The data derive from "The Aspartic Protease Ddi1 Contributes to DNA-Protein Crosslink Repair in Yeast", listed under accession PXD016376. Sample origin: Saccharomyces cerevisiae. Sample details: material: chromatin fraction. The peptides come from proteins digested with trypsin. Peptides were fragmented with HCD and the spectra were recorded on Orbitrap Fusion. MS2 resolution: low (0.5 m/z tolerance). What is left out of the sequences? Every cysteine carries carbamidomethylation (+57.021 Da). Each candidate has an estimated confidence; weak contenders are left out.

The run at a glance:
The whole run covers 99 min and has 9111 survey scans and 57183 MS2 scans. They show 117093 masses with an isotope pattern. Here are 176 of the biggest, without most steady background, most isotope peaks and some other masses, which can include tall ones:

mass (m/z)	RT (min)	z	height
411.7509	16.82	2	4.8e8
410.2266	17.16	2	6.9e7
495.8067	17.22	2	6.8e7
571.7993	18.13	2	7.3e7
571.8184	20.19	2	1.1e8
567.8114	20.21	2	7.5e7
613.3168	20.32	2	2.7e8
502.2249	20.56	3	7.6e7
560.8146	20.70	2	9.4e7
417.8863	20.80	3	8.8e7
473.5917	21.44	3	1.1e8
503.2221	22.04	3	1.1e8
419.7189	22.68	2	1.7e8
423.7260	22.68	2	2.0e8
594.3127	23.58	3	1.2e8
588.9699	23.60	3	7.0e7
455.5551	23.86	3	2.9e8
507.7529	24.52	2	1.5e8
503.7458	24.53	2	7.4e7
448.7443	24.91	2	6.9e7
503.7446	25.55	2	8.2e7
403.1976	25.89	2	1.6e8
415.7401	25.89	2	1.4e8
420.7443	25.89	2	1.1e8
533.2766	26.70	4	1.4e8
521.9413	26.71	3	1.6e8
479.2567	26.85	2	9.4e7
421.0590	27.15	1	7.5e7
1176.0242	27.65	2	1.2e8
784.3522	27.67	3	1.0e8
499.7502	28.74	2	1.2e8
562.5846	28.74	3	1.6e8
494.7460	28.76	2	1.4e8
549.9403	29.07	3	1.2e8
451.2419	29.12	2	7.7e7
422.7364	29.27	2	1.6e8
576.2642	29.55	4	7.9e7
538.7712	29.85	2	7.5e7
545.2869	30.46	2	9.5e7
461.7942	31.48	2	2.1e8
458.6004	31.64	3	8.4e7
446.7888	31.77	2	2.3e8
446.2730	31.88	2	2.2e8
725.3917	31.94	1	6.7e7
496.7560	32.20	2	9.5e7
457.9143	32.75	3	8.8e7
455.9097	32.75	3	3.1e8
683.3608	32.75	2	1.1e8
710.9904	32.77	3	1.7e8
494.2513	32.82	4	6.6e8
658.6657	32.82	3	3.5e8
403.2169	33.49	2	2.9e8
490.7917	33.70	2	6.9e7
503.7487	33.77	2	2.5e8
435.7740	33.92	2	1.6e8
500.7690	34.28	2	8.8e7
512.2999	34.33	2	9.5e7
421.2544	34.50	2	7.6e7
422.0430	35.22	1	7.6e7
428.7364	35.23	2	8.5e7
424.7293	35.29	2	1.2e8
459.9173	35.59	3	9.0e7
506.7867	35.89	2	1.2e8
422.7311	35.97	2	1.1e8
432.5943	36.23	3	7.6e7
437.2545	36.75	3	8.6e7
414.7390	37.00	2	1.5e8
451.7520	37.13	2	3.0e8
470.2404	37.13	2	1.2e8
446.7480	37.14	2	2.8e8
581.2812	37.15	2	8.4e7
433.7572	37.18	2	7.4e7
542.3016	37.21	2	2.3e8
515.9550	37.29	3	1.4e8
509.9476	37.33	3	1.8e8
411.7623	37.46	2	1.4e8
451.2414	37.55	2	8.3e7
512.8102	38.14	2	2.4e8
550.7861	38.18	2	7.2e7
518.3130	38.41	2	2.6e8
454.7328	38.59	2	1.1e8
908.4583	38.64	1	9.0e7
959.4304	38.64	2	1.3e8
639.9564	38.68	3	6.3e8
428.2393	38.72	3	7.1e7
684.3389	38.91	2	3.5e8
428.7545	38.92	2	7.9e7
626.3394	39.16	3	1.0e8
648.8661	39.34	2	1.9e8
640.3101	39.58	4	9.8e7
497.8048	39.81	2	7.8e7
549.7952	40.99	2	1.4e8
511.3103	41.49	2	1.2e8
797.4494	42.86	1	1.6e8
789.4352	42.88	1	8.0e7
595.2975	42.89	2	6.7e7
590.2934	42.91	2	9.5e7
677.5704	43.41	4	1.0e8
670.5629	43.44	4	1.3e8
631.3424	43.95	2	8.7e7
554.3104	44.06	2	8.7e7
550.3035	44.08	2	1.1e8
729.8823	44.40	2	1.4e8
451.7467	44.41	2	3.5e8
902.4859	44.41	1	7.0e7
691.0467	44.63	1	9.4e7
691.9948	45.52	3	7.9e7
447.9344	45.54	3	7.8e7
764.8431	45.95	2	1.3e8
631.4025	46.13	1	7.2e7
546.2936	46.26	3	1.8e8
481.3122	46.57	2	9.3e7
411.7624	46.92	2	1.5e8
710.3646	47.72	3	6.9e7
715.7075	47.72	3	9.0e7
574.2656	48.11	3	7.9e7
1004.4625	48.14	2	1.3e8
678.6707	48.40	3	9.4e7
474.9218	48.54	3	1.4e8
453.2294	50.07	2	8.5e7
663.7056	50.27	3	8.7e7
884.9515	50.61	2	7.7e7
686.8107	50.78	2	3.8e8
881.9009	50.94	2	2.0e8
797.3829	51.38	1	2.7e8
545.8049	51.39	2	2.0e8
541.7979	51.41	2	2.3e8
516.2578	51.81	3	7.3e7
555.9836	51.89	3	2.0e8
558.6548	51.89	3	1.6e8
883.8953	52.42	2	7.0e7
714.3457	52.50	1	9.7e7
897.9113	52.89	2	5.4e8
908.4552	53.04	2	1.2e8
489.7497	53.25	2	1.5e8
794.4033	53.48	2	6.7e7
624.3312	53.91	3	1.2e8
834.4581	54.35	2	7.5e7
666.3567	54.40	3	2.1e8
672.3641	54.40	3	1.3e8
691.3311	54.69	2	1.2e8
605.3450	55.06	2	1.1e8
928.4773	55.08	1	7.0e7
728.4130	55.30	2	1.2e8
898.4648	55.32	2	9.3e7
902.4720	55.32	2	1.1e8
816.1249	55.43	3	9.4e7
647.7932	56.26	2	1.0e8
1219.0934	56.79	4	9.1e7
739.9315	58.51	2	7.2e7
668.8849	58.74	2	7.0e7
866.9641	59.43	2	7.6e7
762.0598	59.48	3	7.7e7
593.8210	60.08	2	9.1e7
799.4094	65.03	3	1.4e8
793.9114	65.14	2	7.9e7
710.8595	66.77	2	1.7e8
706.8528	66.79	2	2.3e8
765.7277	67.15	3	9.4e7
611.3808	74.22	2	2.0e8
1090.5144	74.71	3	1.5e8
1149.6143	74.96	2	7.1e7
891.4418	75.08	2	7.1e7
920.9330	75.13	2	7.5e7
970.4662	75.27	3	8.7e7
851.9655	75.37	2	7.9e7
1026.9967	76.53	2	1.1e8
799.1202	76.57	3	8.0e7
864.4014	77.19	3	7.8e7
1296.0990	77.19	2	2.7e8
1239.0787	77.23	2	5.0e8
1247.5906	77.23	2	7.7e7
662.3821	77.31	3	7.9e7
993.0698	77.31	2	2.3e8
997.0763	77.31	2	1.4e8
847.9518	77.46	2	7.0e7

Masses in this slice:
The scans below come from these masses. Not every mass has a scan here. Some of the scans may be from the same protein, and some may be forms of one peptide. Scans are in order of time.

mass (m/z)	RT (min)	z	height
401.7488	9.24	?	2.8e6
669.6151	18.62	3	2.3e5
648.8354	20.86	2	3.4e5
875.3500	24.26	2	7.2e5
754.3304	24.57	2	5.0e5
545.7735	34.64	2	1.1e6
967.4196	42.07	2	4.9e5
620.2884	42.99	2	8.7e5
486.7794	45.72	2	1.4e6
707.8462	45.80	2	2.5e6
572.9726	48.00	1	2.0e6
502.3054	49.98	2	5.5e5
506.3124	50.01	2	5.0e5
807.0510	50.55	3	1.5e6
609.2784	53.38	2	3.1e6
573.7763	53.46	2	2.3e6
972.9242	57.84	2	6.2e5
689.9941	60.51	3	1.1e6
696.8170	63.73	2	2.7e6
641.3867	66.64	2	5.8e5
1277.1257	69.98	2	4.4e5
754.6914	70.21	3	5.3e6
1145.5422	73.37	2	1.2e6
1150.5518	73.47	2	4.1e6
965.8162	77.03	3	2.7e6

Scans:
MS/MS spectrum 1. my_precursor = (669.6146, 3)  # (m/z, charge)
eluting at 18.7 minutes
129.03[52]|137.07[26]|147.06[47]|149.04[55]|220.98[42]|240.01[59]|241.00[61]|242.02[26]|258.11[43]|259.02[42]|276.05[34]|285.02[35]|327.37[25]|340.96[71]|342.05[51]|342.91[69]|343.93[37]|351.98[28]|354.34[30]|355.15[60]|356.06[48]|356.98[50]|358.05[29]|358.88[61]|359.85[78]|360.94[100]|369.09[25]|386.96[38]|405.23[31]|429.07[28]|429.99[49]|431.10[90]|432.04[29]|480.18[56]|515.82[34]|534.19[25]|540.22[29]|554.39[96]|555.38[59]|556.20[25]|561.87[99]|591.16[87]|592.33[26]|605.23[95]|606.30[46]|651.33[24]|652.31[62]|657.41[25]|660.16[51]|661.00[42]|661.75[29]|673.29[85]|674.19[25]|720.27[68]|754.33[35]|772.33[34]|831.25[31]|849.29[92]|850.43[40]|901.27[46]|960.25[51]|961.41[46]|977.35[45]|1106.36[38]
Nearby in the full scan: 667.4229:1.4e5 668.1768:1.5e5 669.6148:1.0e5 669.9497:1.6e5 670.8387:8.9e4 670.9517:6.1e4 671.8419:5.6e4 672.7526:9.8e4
Candidate: EKDNADVEEQEEGEEEK
Chance of being right: 0.99
Peak annotations: 849.29 = y7, 591.16 = y5, 673.29 = b6, 720.27 = y6, 129.03 = y1-H2O, 147.06 = y1, 901.27 = b8, 977.35 = y8, 258.11 = b2, 850.43 = y7 isotope, 1106.36 = y9, 772.33 = b7, 515.82 = b9(2+), 276.05 = y2, 405.23 = y3, 540.22 = b5-H2O, 592.33 = y5 isotope, 534.19 = y4, 674.19 = b6 isotope

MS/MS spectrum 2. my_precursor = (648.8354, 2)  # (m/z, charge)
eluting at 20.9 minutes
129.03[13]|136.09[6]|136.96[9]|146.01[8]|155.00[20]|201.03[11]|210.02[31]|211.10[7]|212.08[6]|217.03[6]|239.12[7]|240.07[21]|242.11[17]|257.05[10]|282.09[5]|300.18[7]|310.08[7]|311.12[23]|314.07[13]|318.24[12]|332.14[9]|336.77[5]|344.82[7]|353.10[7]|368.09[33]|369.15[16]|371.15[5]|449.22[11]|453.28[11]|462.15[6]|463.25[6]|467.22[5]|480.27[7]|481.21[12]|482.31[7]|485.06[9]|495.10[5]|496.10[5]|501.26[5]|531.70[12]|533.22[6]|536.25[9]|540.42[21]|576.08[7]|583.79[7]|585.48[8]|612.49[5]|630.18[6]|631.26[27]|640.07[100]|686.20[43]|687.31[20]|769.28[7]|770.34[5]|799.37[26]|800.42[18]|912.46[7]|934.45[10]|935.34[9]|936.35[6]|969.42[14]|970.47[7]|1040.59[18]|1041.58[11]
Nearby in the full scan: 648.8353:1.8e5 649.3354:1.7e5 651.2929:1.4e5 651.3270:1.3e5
Candidate: QQAGLISNNESK(+8)
Chance of being right: 0.99
Peak annotations: 640.07 = parent-H2O(2+), 686.20 = y6, 368.09 = b4-NH3, 799.37 = y7, 311.12 = b3-NH3, 240.07 = b2-NH3, 687.31 = y6 isotope, 155.00 = y1, 1040.59 = y10, 242.11 = y2, 969.42 = y9, 481.21 = b5-NH3, 1041.58 = y10 isotope, 257.05 = b2, 485.06 = y4 or y9(2+), 136.96 = y1-H2O, 239.12 = b2-H2O, 970.47 = y9 isotope, 353.10 = y3-H2O, 300.18 = a3, 912.46 = y8, 310.08 = b3-H2O, 480.27 = b5-H2O, 467.22 = y4-H2O, 371.15 = y3

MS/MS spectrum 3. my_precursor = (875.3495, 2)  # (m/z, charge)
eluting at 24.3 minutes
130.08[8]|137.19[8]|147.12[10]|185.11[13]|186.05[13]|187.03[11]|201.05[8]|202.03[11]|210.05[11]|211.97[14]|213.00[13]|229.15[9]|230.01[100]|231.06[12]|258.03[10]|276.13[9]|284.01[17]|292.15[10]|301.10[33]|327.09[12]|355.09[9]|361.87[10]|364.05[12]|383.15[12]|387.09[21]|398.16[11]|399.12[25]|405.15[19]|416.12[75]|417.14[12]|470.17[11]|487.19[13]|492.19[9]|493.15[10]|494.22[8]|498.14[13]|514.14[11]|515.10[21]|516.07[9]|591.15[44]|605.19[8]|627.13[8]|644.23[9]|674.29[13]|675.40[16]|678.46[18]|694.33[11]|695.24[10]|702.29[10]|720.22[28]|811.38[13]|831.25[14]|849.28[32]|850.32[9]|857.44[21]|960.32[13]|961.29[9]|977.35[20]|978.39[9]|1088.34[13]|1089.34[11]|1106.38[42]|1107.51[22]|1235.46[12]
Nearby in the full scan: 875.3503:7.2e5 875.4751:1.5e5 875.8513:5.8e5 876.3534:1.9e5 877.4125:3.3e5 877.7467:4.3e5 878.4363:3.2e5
Against scan 1, this peptide measures about 257.14 Da lighter. Shared peaks include scan 1's y1, y2, y3, y5, y6, y7, y8 and y9. Moved by the same mass: that scan's b6 to 416.12 (b4 here), b7 to 515.10 (b5 here), b8 to 644.23 (b6 here).
Candidate: DNADVEEQEEGEEEK
Chance of being right: 0.99
Peak annotations: 230.01 = b2, 416.12 = b4, 591.15 = y5, 1106.38 = y9, 301.10 = b3, 849.28 = y7, 720.22 = y6, 399.12 = b4-NH3, 1107.51 = y9 isotope, 387.09 = y3-H2O, 515.10 = b5, 977.35 = y8, 405.15 = y3, 284.01 = b3-NH3, 211.97 = b2-H2O, 831.25 = y7-H2O, 960.32 = y8-NH3, 1088.34 = y9-H2O, 498.14 = b5-NH3, 487.19 = a5, 417.14 = b4 isotope, 1235.46 = y10, 202.03 = a2, 398.16 = b4-H2O, 147.12 = y1, 516.07 = b5 isotope, 850.32 = y7 isotope, 276.13 = y2, 978.39 = y8 isotope, 961.29 = y8-NH3 isotope, 644.23 = b6, 627.13 = b6-NH3

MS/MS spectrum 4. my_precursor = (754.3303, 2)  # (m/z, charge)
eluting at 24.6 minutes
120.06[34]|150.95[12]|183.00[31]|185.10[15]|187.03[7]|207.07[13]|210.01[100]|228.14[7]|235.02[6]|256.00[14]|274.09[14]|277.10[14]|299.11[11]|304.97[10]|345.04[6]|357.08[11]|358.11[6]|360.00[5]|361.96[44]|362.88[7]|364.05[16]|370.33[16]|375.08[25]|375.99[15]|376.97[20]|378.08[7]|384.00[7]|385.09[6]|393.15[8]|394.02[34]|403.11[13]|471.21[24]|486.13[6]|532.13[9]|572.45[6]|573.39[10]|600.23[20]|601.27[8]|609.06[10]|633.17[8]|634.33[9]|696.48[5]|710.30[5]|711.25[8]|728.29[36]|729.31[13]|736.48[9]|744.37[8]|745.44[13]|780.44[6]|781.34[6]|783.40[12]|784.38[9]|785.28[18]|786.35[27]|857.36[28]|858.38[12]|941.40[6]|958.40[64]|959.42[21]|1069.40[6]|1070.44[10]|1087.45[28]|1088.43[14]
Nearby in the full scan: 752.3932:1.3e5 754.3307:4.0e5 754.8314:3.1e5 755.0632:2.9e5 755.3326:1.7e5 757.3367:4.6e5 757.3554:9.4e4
Candidate: EGSFETEQETANR(+10)
Chance of being right: 0.99
Peak annotations: 958.40 = y8, 728.29 = y6, 120.06 = F immonium, 857.36 = y7, 1087.45 = y9, 471.21 = y4, 959.42 = y8 isotope, 600.23 = y5, 185.10 = y1, 274.09 = b3, 256.00 = b3-H2O, 1088.43 = y9 isotope, 745.44 = parent-H2O(2+), 403.11 = b4-H2O, 729.31 = y6 isotope, 858.38 = y7 isotope, 299.11 = y2, 1070.44 = y9-NH3, 532.13 = b5-H2O, 711.25 = y6-NH3, 601.27 = y5 isotope, 633.17 = b6-H2O, 393.15 = a4, 187.03 = b2, 780.44 = b7, 941.40 = y8-NH3, 1069.40 = y9-H2O, 710.30 = y6-H2O

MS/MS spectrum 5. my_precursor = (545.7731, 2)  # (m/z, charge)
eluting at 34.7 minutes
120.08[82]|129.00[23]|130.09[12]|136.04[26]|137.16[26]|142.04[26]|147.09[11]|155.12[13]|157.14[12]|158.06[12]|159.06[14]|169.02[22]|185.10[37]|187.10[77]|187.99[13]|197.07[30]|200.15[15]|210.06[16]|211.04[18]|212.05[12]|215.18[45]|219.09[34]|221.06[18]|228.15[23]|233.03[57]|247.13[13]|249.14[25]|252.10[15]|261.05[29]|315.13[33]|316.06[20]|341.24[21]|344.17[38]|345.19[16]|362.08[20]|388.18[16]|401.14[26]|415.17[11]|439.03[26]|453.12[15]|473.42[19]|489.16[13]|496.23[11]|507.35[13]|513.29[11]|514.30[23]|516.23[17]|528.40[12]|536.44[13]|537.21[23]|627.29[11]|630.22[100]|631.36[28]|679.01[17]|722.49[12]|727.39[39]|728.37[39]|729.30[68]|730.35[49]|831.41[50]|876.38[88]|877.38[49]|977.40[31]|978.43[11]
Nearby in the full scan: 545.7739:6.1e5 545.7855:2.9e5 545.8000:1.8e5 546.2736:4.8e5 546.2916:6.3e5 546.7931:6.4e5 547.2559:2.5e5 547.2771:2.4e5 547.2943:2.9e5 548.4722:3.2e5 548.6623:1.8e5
Candidate: LTFVNDTDR(+10)
Chance of being right: 0.99
Peak annotations: 630.22 = y5, 876.38 = y7, 120.08 = F immonium, 187.10 = a2, 729.30 = y6, 877.38 = y7 isotope, 215.18 = b2, 344.17 = b3-H2O, 185.10 = y1, 977.40 = y8, 197.07 = b2-H2O, 631.36 = y5 isotope, 401.14 = y3, 362.08 = b3, 516.23 = y4, 489.16 = y8(2+), 978.43 = y8 isotope

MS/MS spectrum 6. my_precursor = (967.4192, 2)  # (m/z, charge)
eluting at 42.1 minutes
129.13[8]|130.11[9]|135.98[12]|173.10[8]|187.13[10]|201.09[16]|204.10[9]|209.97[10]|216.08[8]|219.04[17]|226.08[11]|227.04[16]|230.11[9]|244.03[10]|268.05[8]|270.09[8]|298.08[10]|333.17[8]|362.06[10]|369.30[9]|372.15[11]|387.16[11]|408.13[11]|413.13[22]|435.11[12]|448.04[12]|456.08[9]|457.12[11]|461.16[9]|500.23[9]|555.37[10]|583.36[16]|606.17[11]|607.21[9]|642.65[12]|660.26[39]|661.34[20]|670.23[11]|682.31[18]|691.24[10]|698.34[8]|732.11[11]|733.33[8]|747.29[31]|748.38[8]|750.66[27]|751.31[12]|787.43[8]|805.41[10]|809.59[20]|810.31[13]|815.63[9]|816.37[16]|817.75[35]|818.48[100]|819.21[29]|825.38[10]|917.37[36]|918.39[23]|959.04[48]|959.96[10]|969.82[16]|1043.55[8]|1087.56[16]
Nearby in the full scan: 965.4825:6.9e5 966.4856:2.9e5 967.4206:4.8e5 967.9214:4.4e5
Candidate: MSTDPEADGIVASPDDEGK
Chance of being right: 0.99
Peak annotations: 818.48 = y8, 660.26 = y6, 917.37 = y9, 747.29 = y7, 819.21 = a8, 918.39 = y9 isotope, 219.04 = b2, 201.09 = b2-H2O, 1087.56 = y11, 435.11 = b4, 448.04 = y4, 732.11 = b7, 187.13 = y2-NH3, 130.11 = y1-NH3, 204.10 = y2, 748.38 = y7 isotope, 333.17 = y3, 129.13 = y1-H2O

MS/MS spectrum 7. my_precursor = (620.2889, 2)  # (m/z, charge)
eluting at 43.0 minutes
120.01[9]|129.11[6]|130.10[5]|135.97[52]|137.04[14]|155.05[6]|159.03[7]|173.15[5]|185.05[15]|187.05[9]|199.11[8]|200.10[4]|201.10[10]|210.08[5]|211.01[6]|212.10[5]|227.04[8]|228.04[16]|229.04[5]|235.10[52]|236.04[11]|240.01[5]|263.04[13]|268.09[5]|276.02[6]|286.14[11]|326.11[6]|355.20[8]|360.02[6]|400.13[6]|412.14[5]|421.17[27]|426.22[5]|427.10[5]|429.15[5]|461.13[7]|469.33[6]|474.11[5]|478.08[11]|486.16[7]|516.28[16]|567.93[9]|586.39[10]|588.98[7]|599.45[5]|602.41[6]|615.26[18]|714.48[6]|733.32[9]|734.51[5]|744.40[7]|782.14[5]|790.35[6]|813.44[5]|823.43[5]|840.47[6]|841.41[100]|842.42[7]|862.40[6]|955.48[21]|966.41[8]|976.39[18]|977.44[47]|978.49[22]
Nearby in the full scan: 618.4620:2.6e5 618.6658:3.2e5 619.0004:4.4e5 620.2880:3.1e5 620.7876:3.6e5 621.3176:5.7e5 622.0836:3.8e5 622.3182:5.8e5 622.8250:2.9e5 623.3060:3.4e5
Candidate: YVDEFCLQR(+10)
Chance of being right: 0.99
Peak annotations: 235.10 = a2, 977.44 = y7, 978.49 = y7 isotope, 185.05 = y1, 263.04 = b2, 586.39 = y4, 120.01 = F immonium, 733.32 = y5, 862.40 = y6, 360.02 = b3-H2O, 734.51 = y5 isotope, 426.22 = y3

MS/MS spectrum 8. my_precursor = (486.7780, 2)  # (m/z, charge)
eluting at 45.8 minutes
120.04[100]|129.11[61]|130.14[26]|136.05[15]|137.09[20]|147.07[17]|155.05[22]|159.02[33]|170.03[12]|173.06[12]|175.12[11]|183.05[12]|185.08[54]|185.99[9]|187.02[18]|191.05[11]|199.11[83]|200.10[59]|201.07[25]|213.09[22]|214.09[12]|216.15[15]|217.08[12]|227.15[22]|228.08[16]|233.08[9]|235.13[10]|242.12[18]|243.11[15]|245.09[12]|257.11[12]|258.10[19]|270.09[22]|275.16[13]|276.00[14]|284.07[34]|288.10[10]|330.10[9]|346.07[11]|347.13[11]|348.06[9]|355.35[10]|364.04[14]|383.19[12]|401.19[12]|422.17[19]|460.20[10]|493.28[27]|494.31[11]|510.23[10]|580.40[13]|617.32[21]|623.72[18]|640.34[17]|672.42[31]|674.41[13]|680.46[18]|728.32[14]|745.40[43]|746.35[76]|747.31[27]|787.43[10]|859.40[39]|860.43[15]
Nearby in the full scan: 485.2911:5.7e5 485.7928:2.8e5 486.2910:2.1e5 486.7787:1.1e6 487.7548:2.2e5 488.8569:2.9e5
Candidate: ILESFIDK(+8)
Chance of being right: 0.99
Peak annotations: 120.04 = F immonium, 199.11 = a2, 746.35 = y6, 859.40 = y7, 747.31 = y6 isotope, 155.05 = y1, 270.09 = y2, 227.15 = b2, 617.32 = y5, 137.09 = y1-H2O, 860.43 = y7 isotope, 728.32 = y6-H2O, 383.19 = y3

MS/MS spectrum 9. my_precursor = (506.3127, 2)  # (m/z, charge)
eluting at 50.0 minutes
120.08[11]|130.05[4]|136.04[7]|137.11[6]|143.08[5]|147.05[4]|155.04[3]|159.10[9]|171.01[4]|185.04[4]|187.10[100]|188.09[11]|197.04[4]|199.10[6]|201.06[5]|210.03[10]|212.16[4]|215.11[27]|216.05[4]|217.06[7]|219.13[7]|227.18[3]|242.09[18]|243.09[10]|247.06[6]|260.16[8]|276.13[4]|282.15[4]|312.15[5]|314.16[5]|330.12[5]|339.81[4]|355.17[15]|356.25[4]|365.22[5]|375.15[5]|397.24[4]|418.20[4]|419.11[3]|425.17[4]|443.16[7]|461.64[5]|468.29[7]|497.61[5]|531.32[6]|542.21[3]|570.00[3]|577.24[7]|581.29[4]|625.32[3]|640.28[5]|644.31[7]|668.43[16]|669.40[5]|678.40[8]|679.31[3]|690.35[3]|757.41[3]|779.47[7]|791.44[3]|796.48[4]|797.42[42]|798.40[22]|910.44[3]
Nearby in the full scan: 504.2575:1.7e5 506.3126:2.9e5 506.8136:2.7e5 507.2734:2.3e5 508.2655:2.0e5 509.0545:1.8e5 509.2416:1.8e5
Candidate: TLESLILSK(+8)
Chance of being right: 0.99
Peak annotations: 187.10 = a2, 797.42 = y7, 215.11 = b2, 798.40 = y7 isotope, 242.09 = y2, 668.43 = y6, 355.17 = y3, 468.29 = y4, 779.47 = y7-H2O, 669.40 = y6 isotope, 197.04 = b2-H2O, 356.25 = y3 isotope, 581.29 = y5, 155.04 = y1, 910.44 = y8

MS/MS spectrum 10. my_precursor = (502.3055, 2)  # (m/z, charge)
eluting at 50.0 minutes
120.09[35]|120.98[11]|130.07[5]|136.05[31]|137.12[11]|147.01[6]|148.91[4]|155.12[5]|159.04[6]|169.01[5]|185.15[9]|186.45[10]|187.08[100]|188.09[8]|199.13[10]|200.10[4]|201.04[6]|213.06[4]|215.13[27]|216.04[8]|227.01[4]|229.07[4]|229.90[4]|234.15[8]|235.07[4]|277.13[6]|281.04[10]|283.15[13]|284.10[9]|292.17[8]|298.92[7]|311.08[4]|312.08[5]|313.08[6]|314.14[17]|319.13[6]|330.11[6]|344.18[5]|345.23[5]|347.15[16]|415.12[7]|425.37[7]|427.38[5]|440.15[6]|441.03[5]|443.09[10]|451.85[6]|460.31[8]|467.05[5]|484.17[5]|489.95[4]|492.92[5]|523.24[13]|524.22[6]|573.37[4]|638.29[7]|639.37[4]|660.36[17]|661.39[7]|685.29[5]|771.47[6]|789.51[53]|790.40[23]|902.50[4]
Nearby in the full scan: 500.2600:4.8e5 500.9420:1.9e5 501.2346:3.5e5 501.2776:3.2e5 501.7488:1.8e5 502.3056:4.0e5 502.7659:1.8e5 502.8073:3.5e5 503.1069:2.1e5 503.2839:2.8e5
Compared with scan 9, the neutral mass is about 8.01 Da lighter. The peaks in common include that scan's b2. Shifted by that mass: that scan's y1 to 147.01, y2 to 234.15, y3 to 347.15, y4 to 460.31, y5 to 573.37.
Candidate: TLESLILSK
Chance of being right: 0.99
Peak annotations: 187.08 = a2, 789.51 = y7, 215.13 = b2, 790.40 = y7 isotope, 660.36 = y6, 347.15 = y3, 234.15 = y2, 460.31 = y4, 661.39 = y6 isotope, 771.47 = y7-H2O, 147.01 = y1, 451.85 = y8(2+), 130.07 = y1-NH3, 344.18 = b3, 573.37 = y5, 902.50 = y8

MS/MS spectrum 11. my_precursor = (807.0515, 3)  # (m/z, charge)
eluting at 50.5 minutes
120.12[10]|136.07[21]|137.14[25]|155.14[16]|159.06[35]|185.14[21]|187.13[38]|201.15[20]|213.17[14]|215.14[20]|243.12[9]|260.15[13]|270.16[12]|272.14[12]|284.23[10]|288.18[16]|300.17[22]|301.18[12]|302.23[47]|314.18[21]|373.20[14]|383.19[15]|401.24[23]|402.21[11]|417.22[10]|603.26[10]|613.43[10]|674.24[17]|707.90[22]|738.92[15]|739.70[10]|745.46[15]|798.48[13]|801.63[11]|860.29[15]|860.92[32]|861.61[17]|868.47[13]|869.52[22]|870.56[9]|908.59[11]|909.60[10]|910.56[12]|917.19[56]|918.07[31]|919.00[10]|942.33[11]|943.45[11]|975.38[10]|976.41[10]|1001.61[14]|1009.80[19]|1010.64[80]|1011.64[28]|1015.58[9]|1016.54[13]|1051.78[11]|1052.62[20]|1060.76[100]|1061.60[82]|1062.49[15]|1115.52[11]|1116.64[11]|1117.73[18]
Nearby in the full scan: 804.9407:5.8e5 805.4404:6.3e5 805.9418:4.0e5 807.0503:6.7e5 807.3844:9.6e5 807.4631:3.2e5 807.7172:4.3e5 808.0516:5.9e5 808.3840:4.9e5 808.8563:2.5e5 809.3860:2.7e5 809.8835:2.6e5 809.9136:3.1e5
Candidate: DAITWLNEHDIK(+8)NEEGEDFK(+8)
Chance of being right: 0.99
Peak annotations: 1060.76 = y17(2+), 917.19 = y15(2+), 302.23 = y2, 187.13 = b2, 137.14 = y1-H2O, 401.24 = b4, 300.17 = b3, 155.14 = y1, 383.19 = b4-H2O, 738.92 = y12(2+), 373.20 = a4, 272.14 = a3, 975.38 = y8, 120.12 = F immonium, 603.26 = y5, 417.22 = y3, 284.23 = y2-H2O

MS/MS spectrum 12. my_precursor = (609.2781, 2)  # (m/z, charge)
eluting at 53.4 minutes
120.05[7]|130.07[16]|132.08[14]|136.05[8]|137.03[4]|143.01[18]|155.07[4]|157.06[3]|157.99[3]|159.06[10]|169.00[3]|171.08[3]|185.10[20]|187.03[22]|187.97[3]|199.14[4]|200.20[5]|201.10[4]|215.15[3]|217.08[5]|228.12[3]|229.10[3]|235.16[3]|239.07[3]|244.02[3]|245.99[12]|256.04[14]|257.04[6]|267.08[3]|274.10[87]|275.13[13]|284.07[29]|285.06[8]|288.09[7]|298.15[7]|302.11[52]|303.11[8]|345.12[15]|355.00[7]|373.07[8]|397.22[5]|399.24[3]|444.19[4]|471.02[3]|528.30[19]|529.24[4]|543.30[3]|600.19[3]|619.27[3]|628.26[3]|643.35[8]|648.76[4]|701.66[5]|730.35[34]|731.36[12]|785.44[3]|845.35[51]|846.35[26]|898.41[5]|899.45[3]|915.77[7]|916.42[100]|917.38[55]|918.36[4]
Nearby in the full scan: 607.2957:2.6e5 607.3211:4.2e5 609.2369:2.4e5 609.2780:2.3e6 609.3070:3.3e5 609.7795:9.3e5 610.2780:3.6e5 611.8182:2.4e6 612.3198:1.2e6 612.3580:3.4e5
Candidate: DWADSDMVIR(+10)
Chance of being right: 0.99
Peak annotations: 916.42 = y8, 274.10 = a2, 917.38 = y8 isotope, 302.11 = b2, 845.35 = y7, 730.35 = y6, 284.07 = b2-H2O, 846.35 = y7 isotope, 185.10 = y1, 528.30 = y4, 345.12 = a3, 731.36 = y6 isotope, 159.06 = W immonium, 373.07 = b3, 643.35 = y5, 298.15 = y2, 397.22 = y3, 898.41 = y8-H2O, 529.24 = y4 isotope

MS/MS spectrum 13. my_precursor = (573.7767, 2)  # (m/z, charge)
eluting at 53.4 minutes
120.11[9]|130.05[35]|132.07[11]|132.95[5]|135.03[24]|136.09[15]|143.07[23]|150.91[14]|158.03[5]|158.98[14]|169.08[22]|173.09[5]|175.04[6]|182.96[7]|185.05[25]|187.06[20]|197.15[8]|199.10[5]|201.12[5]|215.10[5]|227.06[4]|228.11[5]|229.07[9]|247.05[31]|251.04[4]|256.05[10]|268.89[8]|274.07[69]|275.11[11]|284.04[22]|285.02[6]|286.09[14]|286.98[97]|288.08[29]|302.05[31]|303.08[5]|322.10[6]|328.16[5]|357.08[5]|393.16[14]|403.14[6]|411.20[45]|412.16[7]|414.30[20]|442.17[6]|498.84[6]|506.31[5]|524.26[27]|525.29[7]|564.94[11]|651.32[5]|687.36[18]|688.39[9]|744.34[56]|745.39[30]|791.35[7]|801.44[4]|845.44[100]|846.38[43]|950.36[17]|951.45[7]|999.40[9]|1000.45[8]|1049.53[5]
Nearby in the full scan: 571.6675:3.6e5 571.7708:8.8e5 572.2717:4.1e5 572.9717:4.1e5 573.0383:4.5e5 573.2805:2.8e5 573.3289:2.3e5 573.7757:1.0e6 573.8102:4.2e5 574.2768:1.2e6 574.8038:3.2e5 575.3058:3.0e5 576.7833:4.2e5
Candidate: DWTGYLPER(+10)
Chance of being right: 0.99
Peak annotations: 845.44 = y7, 274.07 = a2, 744.34 = y6, 411.20 = y3, 846.38 = y7 isotope, 302.05 = b2, 745.39 = y6 isotope, 524.26 = y4, 185.05 = y1, 284.04 = b2-H2O, 414.30 = y7-H2O(2+), 687.36 = y5, 158.98 = W immonium, 393.16 = y3-H2O, 564.94 = parent-H2O(2+), 688.39 = y5 isotope, 412.16 = y3 isotope, 525.29 = y4 isotope, 403.14 = b3, 442.17 = b4-H2O, 506.31 = y4-H2O

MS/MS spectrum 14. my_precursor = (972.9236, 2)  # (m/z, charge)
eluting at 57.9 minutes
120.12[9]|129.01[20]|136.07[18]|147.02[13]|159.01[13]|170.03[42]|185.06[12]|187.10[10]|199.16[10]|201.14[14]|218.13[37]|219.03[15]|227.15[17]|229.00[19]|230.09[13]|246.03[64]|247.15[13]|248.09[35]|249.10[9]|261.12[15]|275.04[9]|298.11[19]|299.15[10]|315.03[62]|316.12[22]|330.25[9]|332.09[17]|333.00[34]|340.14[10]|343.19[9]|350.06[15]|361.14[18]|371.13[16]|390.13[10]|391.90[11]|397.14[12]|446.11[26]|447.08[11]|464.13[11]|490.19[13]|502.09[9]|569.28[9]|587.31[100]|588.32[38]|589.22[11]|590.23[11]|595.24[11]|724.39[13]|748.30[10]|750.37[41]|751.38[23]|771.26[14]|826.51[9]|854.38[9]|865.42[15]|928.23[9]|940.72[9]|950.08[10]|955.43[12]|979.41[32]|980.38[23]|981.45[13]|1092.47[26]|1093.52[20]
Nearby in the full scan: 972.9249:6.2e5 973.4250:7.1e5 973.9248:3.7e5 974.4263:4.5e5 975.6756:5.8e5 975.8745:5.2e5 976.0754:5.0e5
Candidate: NMSMMEELNDYPEITK
Chance of being right: 0.99
Peak annotations: 587.31 = y5, 246.03 = b2, 315.03 = b3-H2O, 750.37 = y6, 588.32 = y5 isotope, 218.13 = a2, 248.09 = y2, 333.00 = b3, 979.41 = y8, 446.11 = b4-H2O, 1092.47 = y9, 980.38 = y8 isotope, 751.38 = y6 isotope, 129.01 = y1-H2O, 1093.52 = y9 isotope, 229.00 = b2-NH3, 136.07 = Y immonium, 361.14 = y3, 865.42 = y7, 147.02 = y1, 490.19 = y4, 464.13 = b4, 595.24 = b5, 343.19 = y3-H2O, 569.28 = y5-H2O

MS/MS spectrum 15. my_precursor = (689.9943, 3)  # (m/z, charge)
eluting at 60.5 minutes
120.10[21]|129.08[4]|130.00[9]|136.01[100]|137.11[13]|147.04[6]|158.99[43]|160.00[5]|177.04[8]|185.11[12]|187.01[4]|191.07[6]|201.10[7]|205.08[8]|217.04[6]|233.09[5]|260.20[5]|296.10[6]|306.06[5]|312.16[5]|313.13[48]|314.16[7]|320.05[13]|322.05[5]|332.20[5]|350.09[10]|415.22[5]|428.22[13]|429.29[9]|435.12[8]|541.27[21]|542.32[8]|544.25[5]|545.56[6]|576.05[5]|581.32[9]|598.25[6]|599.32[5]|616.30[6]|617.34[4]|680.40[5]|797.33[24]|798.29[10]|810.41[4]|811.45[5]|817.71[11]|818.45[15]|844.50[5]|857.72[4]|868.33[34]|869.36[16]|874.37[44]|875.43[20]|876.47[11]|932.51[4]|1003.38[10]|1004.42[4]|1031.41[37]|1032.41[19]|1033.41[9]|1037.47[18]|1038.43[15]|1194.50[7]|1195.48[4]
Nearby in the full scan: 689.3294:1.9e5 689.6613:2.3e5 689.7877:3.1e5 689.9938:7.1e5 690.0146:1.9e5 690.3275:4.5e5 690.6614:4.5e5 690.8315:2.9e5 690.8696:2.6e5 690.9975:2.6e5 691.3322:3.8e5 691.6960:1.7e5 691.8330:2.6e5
Candidate: R(+10)EGIDTDAYYWFIDQR(+10)
Chance of being right: 0.99
Peak annotations: 136.01 = Y immonium, 313.13 = y2, 874.37 = y6, 158.99 = W immonium, 1031.41 = b9, 868.33 = b8, 797.33 = b7, 541.27 = y4, 120.10 = F immonium, 875.43 = y6 isotope, 1032.41 = b9 isotope, 1037.47 = y7, 869.36 = b8 isotope, 1038.43 = y7 isotope, 428.22 = y3, 185.11 = y1, 798.29 = b7 isotope, 581.32 = b5, 542.32 = y4 isotope, 435.12 = b8(2+), 177.04 = b3(2+), 1194.50 = b10, 598.25 = b10(2+), 1195.48 = b10 isotope

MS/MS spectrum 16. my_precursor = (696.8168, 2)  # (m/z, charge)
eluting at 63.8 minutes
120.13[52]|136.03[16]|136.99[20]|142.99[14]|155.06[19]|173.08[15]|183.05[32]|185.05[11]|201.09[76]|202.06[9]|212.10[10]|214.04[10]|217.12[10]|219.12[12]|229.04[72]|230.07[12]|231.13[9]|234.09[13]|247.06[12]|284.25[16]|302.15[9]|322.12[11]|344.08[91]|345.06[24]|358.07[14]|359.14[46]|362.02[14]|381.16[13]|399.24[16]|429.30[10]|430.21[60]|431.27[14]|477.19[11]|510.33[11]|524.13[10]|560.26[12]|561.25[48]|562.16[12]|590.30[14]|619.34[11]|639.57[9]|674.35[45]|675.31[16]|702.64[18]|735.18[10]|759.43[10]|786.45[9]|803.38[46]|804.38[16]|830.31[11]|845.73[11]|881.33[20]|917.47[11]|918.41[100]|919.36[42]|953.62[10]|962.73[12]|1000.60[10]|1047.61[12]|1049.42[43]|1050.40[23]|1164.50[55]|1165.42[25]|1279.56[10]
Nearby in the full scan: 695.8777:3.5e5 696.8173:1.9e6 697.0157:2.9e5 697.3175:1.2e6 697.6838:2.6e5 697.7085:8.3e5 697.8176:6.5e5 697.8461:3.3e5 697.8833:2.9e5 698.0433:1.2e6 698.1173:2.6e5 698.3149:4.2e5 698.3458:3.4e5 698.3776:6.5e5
Candidate: IDDMDELMAGFK(+8)
Chance of being right: 0.99
Peak annotations: 918.41 = y8, 344.08 = b3, 201.09 = a2, 229.04 = b2, 430.21 = y4, 1164.50 = y10, 120.13 = F immonium, 561.25 = y5, 803.38 = y7, 359.14 = y3, 674.35 = y6, 1049.42 = y9, 919.36 = y8 isotope, 1165.42 = y10 isotope, 1050.40 = y9 isotope, 136.99 = y1-H2O, 155.06 = y1, 675.31 = y6 isotope, 804.38 = y7 isotope, 431.27 = y4 isotope, 590.30 = b5, 1279.56 = y11, 302.15 = y2

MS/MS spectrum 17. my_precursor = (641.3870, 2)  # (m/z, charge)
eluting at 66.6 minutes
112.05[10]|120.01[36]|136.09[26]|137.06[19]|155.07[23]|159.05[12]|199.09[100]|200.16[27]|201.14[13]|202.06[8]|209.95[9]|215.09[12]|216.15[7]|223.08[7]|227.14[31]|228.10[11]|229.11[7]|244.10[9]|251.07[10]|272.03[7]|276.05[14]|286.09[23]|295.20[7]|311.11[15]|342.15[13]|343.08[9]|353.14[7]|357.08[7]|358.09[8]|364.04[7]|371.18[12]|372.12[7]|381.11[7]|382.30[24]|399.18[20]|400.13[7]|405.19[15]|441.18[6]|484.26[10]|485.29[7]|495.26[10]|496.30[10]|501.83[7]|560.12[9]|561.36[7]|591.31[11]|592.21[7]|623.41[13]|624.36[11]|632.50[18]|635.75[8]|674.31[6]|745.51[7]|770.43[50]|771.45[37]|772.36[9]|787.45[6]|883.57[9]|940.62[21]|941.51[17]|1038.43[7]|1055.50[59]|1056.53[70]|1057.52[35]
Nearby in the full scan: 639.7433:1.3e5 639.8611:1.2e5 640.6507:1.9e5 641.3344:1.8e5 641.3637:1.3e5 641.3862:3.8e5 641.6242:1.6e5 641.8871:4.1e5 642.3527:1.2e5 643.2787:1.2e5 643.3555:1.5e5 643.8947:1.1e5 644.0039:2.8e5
Candidate: ILDGIFQIAGVK(+8)
Chance of being right: 0.99
Peak annotations: 199.09 = a2, 1055.50 = y10, 770.43 = y7, 120.01 = F immonium, 227.14 = b2, 382.30 = y4, 155.07 = y1, 940.62 = y9, 399.18 = b4, 632.50 = parent-H2O(2+), 311.11 = y3, 342.15 = b3, 623.41 = y6, 371.18 = a4, 495.26 = y5, 484.26 = a5, 883.57 = y8, 400.13 = b4 isotope, 381.11 = b4-H2O, 787.45 = b7

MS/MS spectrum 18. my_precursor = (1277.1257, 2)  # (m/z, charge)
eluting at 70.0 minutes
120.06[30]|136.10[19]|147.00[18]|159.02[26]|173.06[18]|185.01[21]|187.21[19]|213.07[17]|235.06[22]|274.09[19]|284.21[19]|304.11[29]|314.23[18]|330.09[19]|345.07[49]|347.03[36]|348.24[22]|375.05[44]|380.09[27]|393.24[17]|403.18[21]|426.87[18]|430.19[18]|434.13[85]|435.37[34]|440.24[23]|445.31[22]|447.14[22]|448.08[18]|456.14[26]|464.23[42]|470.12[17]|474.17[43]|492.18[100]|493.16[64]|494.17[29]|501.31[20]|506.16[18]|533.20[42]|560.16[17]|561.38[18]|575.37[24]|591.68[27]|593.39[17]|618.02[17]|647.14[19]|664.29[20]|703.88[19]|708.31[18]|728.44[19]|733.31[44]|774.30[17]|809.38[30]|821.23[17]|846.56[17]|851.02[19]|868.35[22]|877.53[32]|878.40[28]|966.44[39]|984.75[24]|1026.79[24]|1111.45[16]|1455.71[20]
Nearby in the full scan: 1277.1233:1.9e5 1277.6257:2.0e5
Candidate: FSSAVITDYIYGNEDGSSLVSSLK as its M+1 isotope
Chance of being right: 0.99
Peak annotations: 492.18 = b5, 434.13 = y4, 375.05 = b4-H2O, 733.31 = y7, 474.17 = b5-H2O, 464.23 = a5, 533.20 = y5, 966.44 = b9-H2O, 347.03 = y3, 877.53 = y9, 304.11 = b3-H2O, 235.06 = b2, 1455.71 = y14, 136.10 = Y immonium, 728.44 = y14(2+), 330.09 = y3-NH3, 147.00 = y1, 821.23 = b8, 393.24 = b4

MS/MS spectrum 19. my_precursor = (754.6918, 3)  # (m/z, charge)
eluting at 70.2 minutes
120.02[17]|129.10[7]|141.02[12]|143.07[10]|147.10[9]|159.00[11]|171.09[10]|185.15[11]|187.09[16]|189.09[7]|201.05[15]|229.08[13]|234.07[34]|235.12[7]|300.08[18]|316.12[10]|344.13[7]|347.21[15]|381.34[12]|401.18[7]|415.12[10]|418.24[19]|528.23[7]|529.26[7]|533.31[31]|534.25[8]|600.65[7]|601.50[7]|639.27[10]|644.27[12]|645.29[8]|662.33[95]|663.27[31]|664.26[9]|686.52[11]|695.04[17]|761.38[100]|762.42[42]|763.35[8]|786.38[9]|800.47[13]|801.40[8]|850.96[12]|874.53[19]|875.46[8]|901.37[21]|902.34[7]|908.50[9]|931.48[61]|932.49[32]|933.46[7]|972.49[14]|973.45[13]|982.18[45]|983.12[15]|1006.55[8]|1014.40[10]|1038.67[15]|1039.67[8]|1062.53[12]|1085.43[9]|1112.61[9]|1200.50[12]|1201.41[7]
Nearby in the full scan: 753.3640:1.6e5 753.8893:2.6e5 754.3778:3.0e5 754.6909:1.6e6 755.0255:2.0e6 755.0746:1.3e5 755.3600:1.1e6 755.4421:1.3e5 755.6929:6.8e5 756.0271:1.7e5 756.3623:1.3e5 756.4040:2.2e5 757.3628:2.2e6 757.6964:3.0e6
Candidate: unidentified

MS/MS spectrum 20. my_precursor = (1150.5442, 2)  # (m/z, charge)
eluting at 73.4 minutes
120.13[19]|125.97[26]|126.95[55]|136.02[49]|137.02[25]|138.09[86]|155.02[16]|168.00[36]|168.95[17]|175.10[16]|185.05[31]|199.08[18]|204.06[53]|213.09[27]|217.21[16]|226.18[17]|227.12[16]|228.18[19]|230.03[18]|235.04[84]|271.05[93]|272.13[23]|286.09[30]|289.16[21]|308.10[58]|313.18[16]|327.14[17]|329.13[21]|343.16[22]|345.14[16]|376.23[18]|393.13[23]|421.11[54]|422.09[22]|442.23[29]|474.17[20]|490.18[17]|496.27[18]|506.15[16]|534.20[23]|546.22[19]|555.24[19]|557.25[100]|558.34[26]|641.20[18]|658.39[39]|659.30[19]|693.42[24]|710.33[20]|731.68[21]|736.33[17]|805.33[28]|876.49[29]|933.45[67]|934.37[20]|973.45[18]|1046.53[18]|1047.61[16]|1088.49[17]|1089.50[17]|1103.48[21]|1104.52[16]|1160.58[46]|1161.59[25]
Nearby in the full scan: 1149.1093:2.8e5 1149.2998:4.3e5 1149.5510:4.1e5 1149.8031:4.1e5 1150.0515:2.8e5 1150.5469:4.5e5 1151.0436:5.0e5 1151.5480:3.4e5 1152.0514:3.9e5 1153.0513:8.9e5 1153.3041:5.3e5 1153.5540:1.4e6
Candidate: GLDYNFSDEVGGLGAFTPFQR(+10)
Chance of being right: 0.99
Peak annotations: 557.25 = y4, 933.45 = y8, 136.02 = Y immonium, 1160.58 = y11, 658.39 = y5, 185.05 = y1, 286.09 = b3, 442.23 = y3-H2O, 876.49 = y7, 805.33 = y6, 558.34 = y4 isotope, 1161.59 = y11 isotope, 1103.48 = y10, 710.33 = b6, 934.37 = y8 isotope, 659.30 = y5 isotope, 546.22 = b5-NH3, 120.13 = F immonium, 1046.53 = y9, 313.18 = y2, 1104.52 = y10 isotope

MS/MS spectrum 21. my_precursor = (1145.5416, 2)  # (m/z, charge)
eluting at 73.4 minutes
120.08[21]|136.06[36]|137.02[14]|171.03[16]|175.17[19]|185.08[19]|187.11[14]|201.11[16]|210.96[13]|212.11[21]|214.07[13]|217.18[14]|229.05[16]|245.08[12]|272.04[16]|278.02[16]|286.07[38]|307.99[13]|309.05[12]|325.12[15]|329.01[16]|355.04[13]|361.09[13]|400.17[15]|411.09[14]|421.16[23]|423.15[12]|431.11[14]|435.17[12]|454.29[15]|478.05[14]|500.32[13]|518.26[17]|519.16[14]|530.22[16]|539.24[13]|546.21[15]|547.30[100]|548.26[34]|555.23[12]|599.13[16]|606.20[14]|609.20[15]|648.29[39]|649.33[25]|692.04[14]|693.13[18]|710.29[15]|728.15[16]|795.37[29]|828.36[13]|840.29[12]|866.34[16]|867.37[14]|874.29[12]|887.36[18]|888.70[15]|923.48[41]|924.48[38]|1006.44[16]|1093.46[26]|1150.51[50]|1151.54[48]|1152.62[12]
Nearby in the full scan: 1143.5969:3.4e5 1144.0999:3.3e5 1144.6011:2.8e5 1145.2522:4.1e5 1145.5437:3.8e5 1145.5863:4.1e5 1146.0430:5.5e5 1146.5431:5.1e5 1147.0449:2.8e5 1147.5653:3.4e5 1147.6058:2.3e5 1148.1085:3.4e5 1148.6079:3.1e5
Relative to scan 20, this peptide measures about 10.01 Da lighter. The peaks in common include that scan's b3 and b6. Shifted by that mass: that scan's y1 to 175.17, y4 to 547.30, y5 to 648.29, y6 to 795.37, y7 to 866.34.
Candidate: GLDYNFSDEVGGLGAFTPFQR
Chance of being right: 0.99
Peak annotations: 547.30 = y4, 1150.51 = y11, 923.48 = y8, 648.29 = y5, 286.07 = b3, 136.06 = Y immonium, 548.26 = y4 isotope, 795.37 = y6, 1093.46 = y10, 421.16 = a4, 120.08 = F immonium, 175.17 = y1, 171.03 = b2, 530.22 = y4-NH3, 866.34 = y7, 546.21 = b5-NH3, 710.29 = b6, 431.11 = b4-H2O

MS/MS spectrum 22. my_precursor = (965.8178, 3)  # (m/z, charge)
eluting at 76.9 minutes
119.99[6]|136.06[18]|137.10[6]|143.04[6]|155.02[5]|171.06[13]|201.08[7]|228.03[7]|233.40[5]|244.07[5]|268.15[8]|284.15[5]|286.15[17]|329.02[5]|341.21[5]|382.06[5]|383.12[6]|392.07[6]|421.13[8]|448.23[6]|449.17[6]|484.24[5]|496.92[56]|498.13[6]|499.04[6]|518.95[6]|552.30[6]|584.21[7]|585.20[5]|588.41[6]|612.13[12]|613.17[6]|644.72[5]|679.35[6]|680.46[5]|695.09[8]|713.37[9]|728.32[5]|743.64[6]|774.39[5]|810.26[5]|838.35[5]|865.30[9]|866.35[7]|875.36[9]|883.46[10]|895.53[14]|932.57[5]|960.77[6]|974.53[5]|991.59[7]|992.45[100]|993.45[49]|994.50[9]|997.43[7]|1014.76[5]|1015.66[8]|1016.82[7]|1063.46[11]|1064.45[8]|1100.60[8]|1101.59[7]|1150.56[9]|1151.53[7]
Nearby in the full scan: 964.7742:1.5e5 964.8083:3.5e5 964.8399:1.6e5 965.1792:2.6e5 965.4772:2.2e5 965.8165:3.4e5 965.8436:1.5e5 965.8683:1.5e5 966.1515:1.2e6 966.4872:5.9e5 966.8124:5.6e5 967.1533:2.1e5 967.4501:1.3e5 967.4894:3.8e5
Candidate: GLDYYTGLIYEVVTSASAPPENASELK(+8)
Chance of being right: 0.99
Peak annotations: 992.45 = y9, 496.92 = y9(2+), 993.45 = y9 isotope, 136.06 = Y immonium, 286.15 = b3, 895.53 = y8, 171.06 = b2, 612.13 = b5, 1063.46 = y10 or y20(2+), 883.46 = b8, 1150.56 = y11, 713.37 = b6, 865.30 = b8-H2O, 421.13 = a4, 268.15 = y2, 1151.53 = y11 isotope, 584.21 = a5, 143.04 = a2, 449.17 = b4, 448.23 = y8(2+), 613.17 = b5 isotope, 155.02 = y1, 974.53 = y9-H2O, 484.24 = y4

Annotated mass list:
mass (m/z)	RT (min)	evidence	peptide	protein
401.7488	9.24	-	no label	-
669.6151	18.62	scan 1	EKDNADVEEQEEGEEEK	YPP1
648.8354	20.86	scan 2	QQAGLISNNESK(+8)	RUD3
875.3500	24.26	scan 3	DNADVEEQEEGEEEK	YPP1
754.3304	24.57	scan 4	EGSFETEQETANR(+10)	PAP1
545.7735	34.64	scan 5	LTFVNDTDR(+10)	YPP1
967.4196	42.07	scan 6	MSTDPEADGIVASPDDEGK	RUD3
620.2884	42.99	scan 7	YVDEFCLQR(+10)	YOL098C
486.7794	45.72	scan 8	ILESFIDK(+8)	NUP157
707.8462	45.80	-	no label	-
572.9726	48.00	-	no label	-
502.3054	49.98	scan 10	TLESLILSK	YPP1
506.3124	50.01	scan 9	TLESLILSK(+8)	YPP1
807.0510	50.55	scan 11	DAITWLNEHDIK(+8)NEEGEDFK(+8)	DED81
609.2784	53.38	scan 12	DWADSDMVIR(+10)	HTS1
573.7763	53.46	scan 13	DWTGYLPER(+10)	HTS1
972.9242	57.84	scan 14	NMSMMEELNDYPEITK	YPP1
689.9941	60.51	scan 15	R(+10)EGIDTDAYYWFIDQR(+10)	DED81
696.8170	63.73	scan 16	IDDMDELMAGFK(+8)	DED81
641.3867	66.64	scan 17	ILDGIFQIAGVK(+8)	HTS1
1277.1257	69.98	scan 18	FSSAVITDYIYGNEDGSSLVSSLK as its M+1 isotope	YOL098C
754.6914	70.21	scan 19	no label	-
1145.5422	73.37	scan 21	GLDYNFSDEVGGLGAFTPFQR	NUP157
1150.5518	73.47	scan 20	GLDYNFSDEVGGLGAFTPFQR(+10)	NUP157
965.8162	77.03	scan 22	GLDYYTGLIYEVVTSASAPPENASELK(+8)	HTS1

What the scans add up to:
- Scans 1, 3, 5, 9, 10 and 14: 5 peptides of Cargo-transport protein YPP1 (YPP1, P46951). These scans cover residues 79-94, 472-488, 513-521 and 742-750 of its 817 residues.
- Scans 2 and 6: 2 peptides of GRIP domain-containing protein RUD3 (RUD3, Q12234). These scans cover residues 43-61 and 447-458 of its 484 residues.
- Scans 7 and 18: 2 peptides of Uncharacterized protein YOL098C (YOL098C, Q12496). These scans cover residues 397-420 and 947-955 of its 1037 residues.
- Scans 8, 20 and 21: 2 peptides of Nucleoporin NUP157 (NUP157, P40064). These scans cover residues 120-140 and 1292-1299 of its 1391 residues.
- Scans 11, 15 and 16: 3 peptides of Asparagine--tRNA ligase, cytoplasmic (DED81, P38707). These scans cover residues 401-420 and 485-512 of its 554 residues.
- Scans 12, 13, 17 and 22: 4 peptides of Histidine--tRNA ligase, mitochondrial (HTS1, P07263). These scans cover residues 63-72, 215-226, 327-353 and 438-446 of its 546 residues.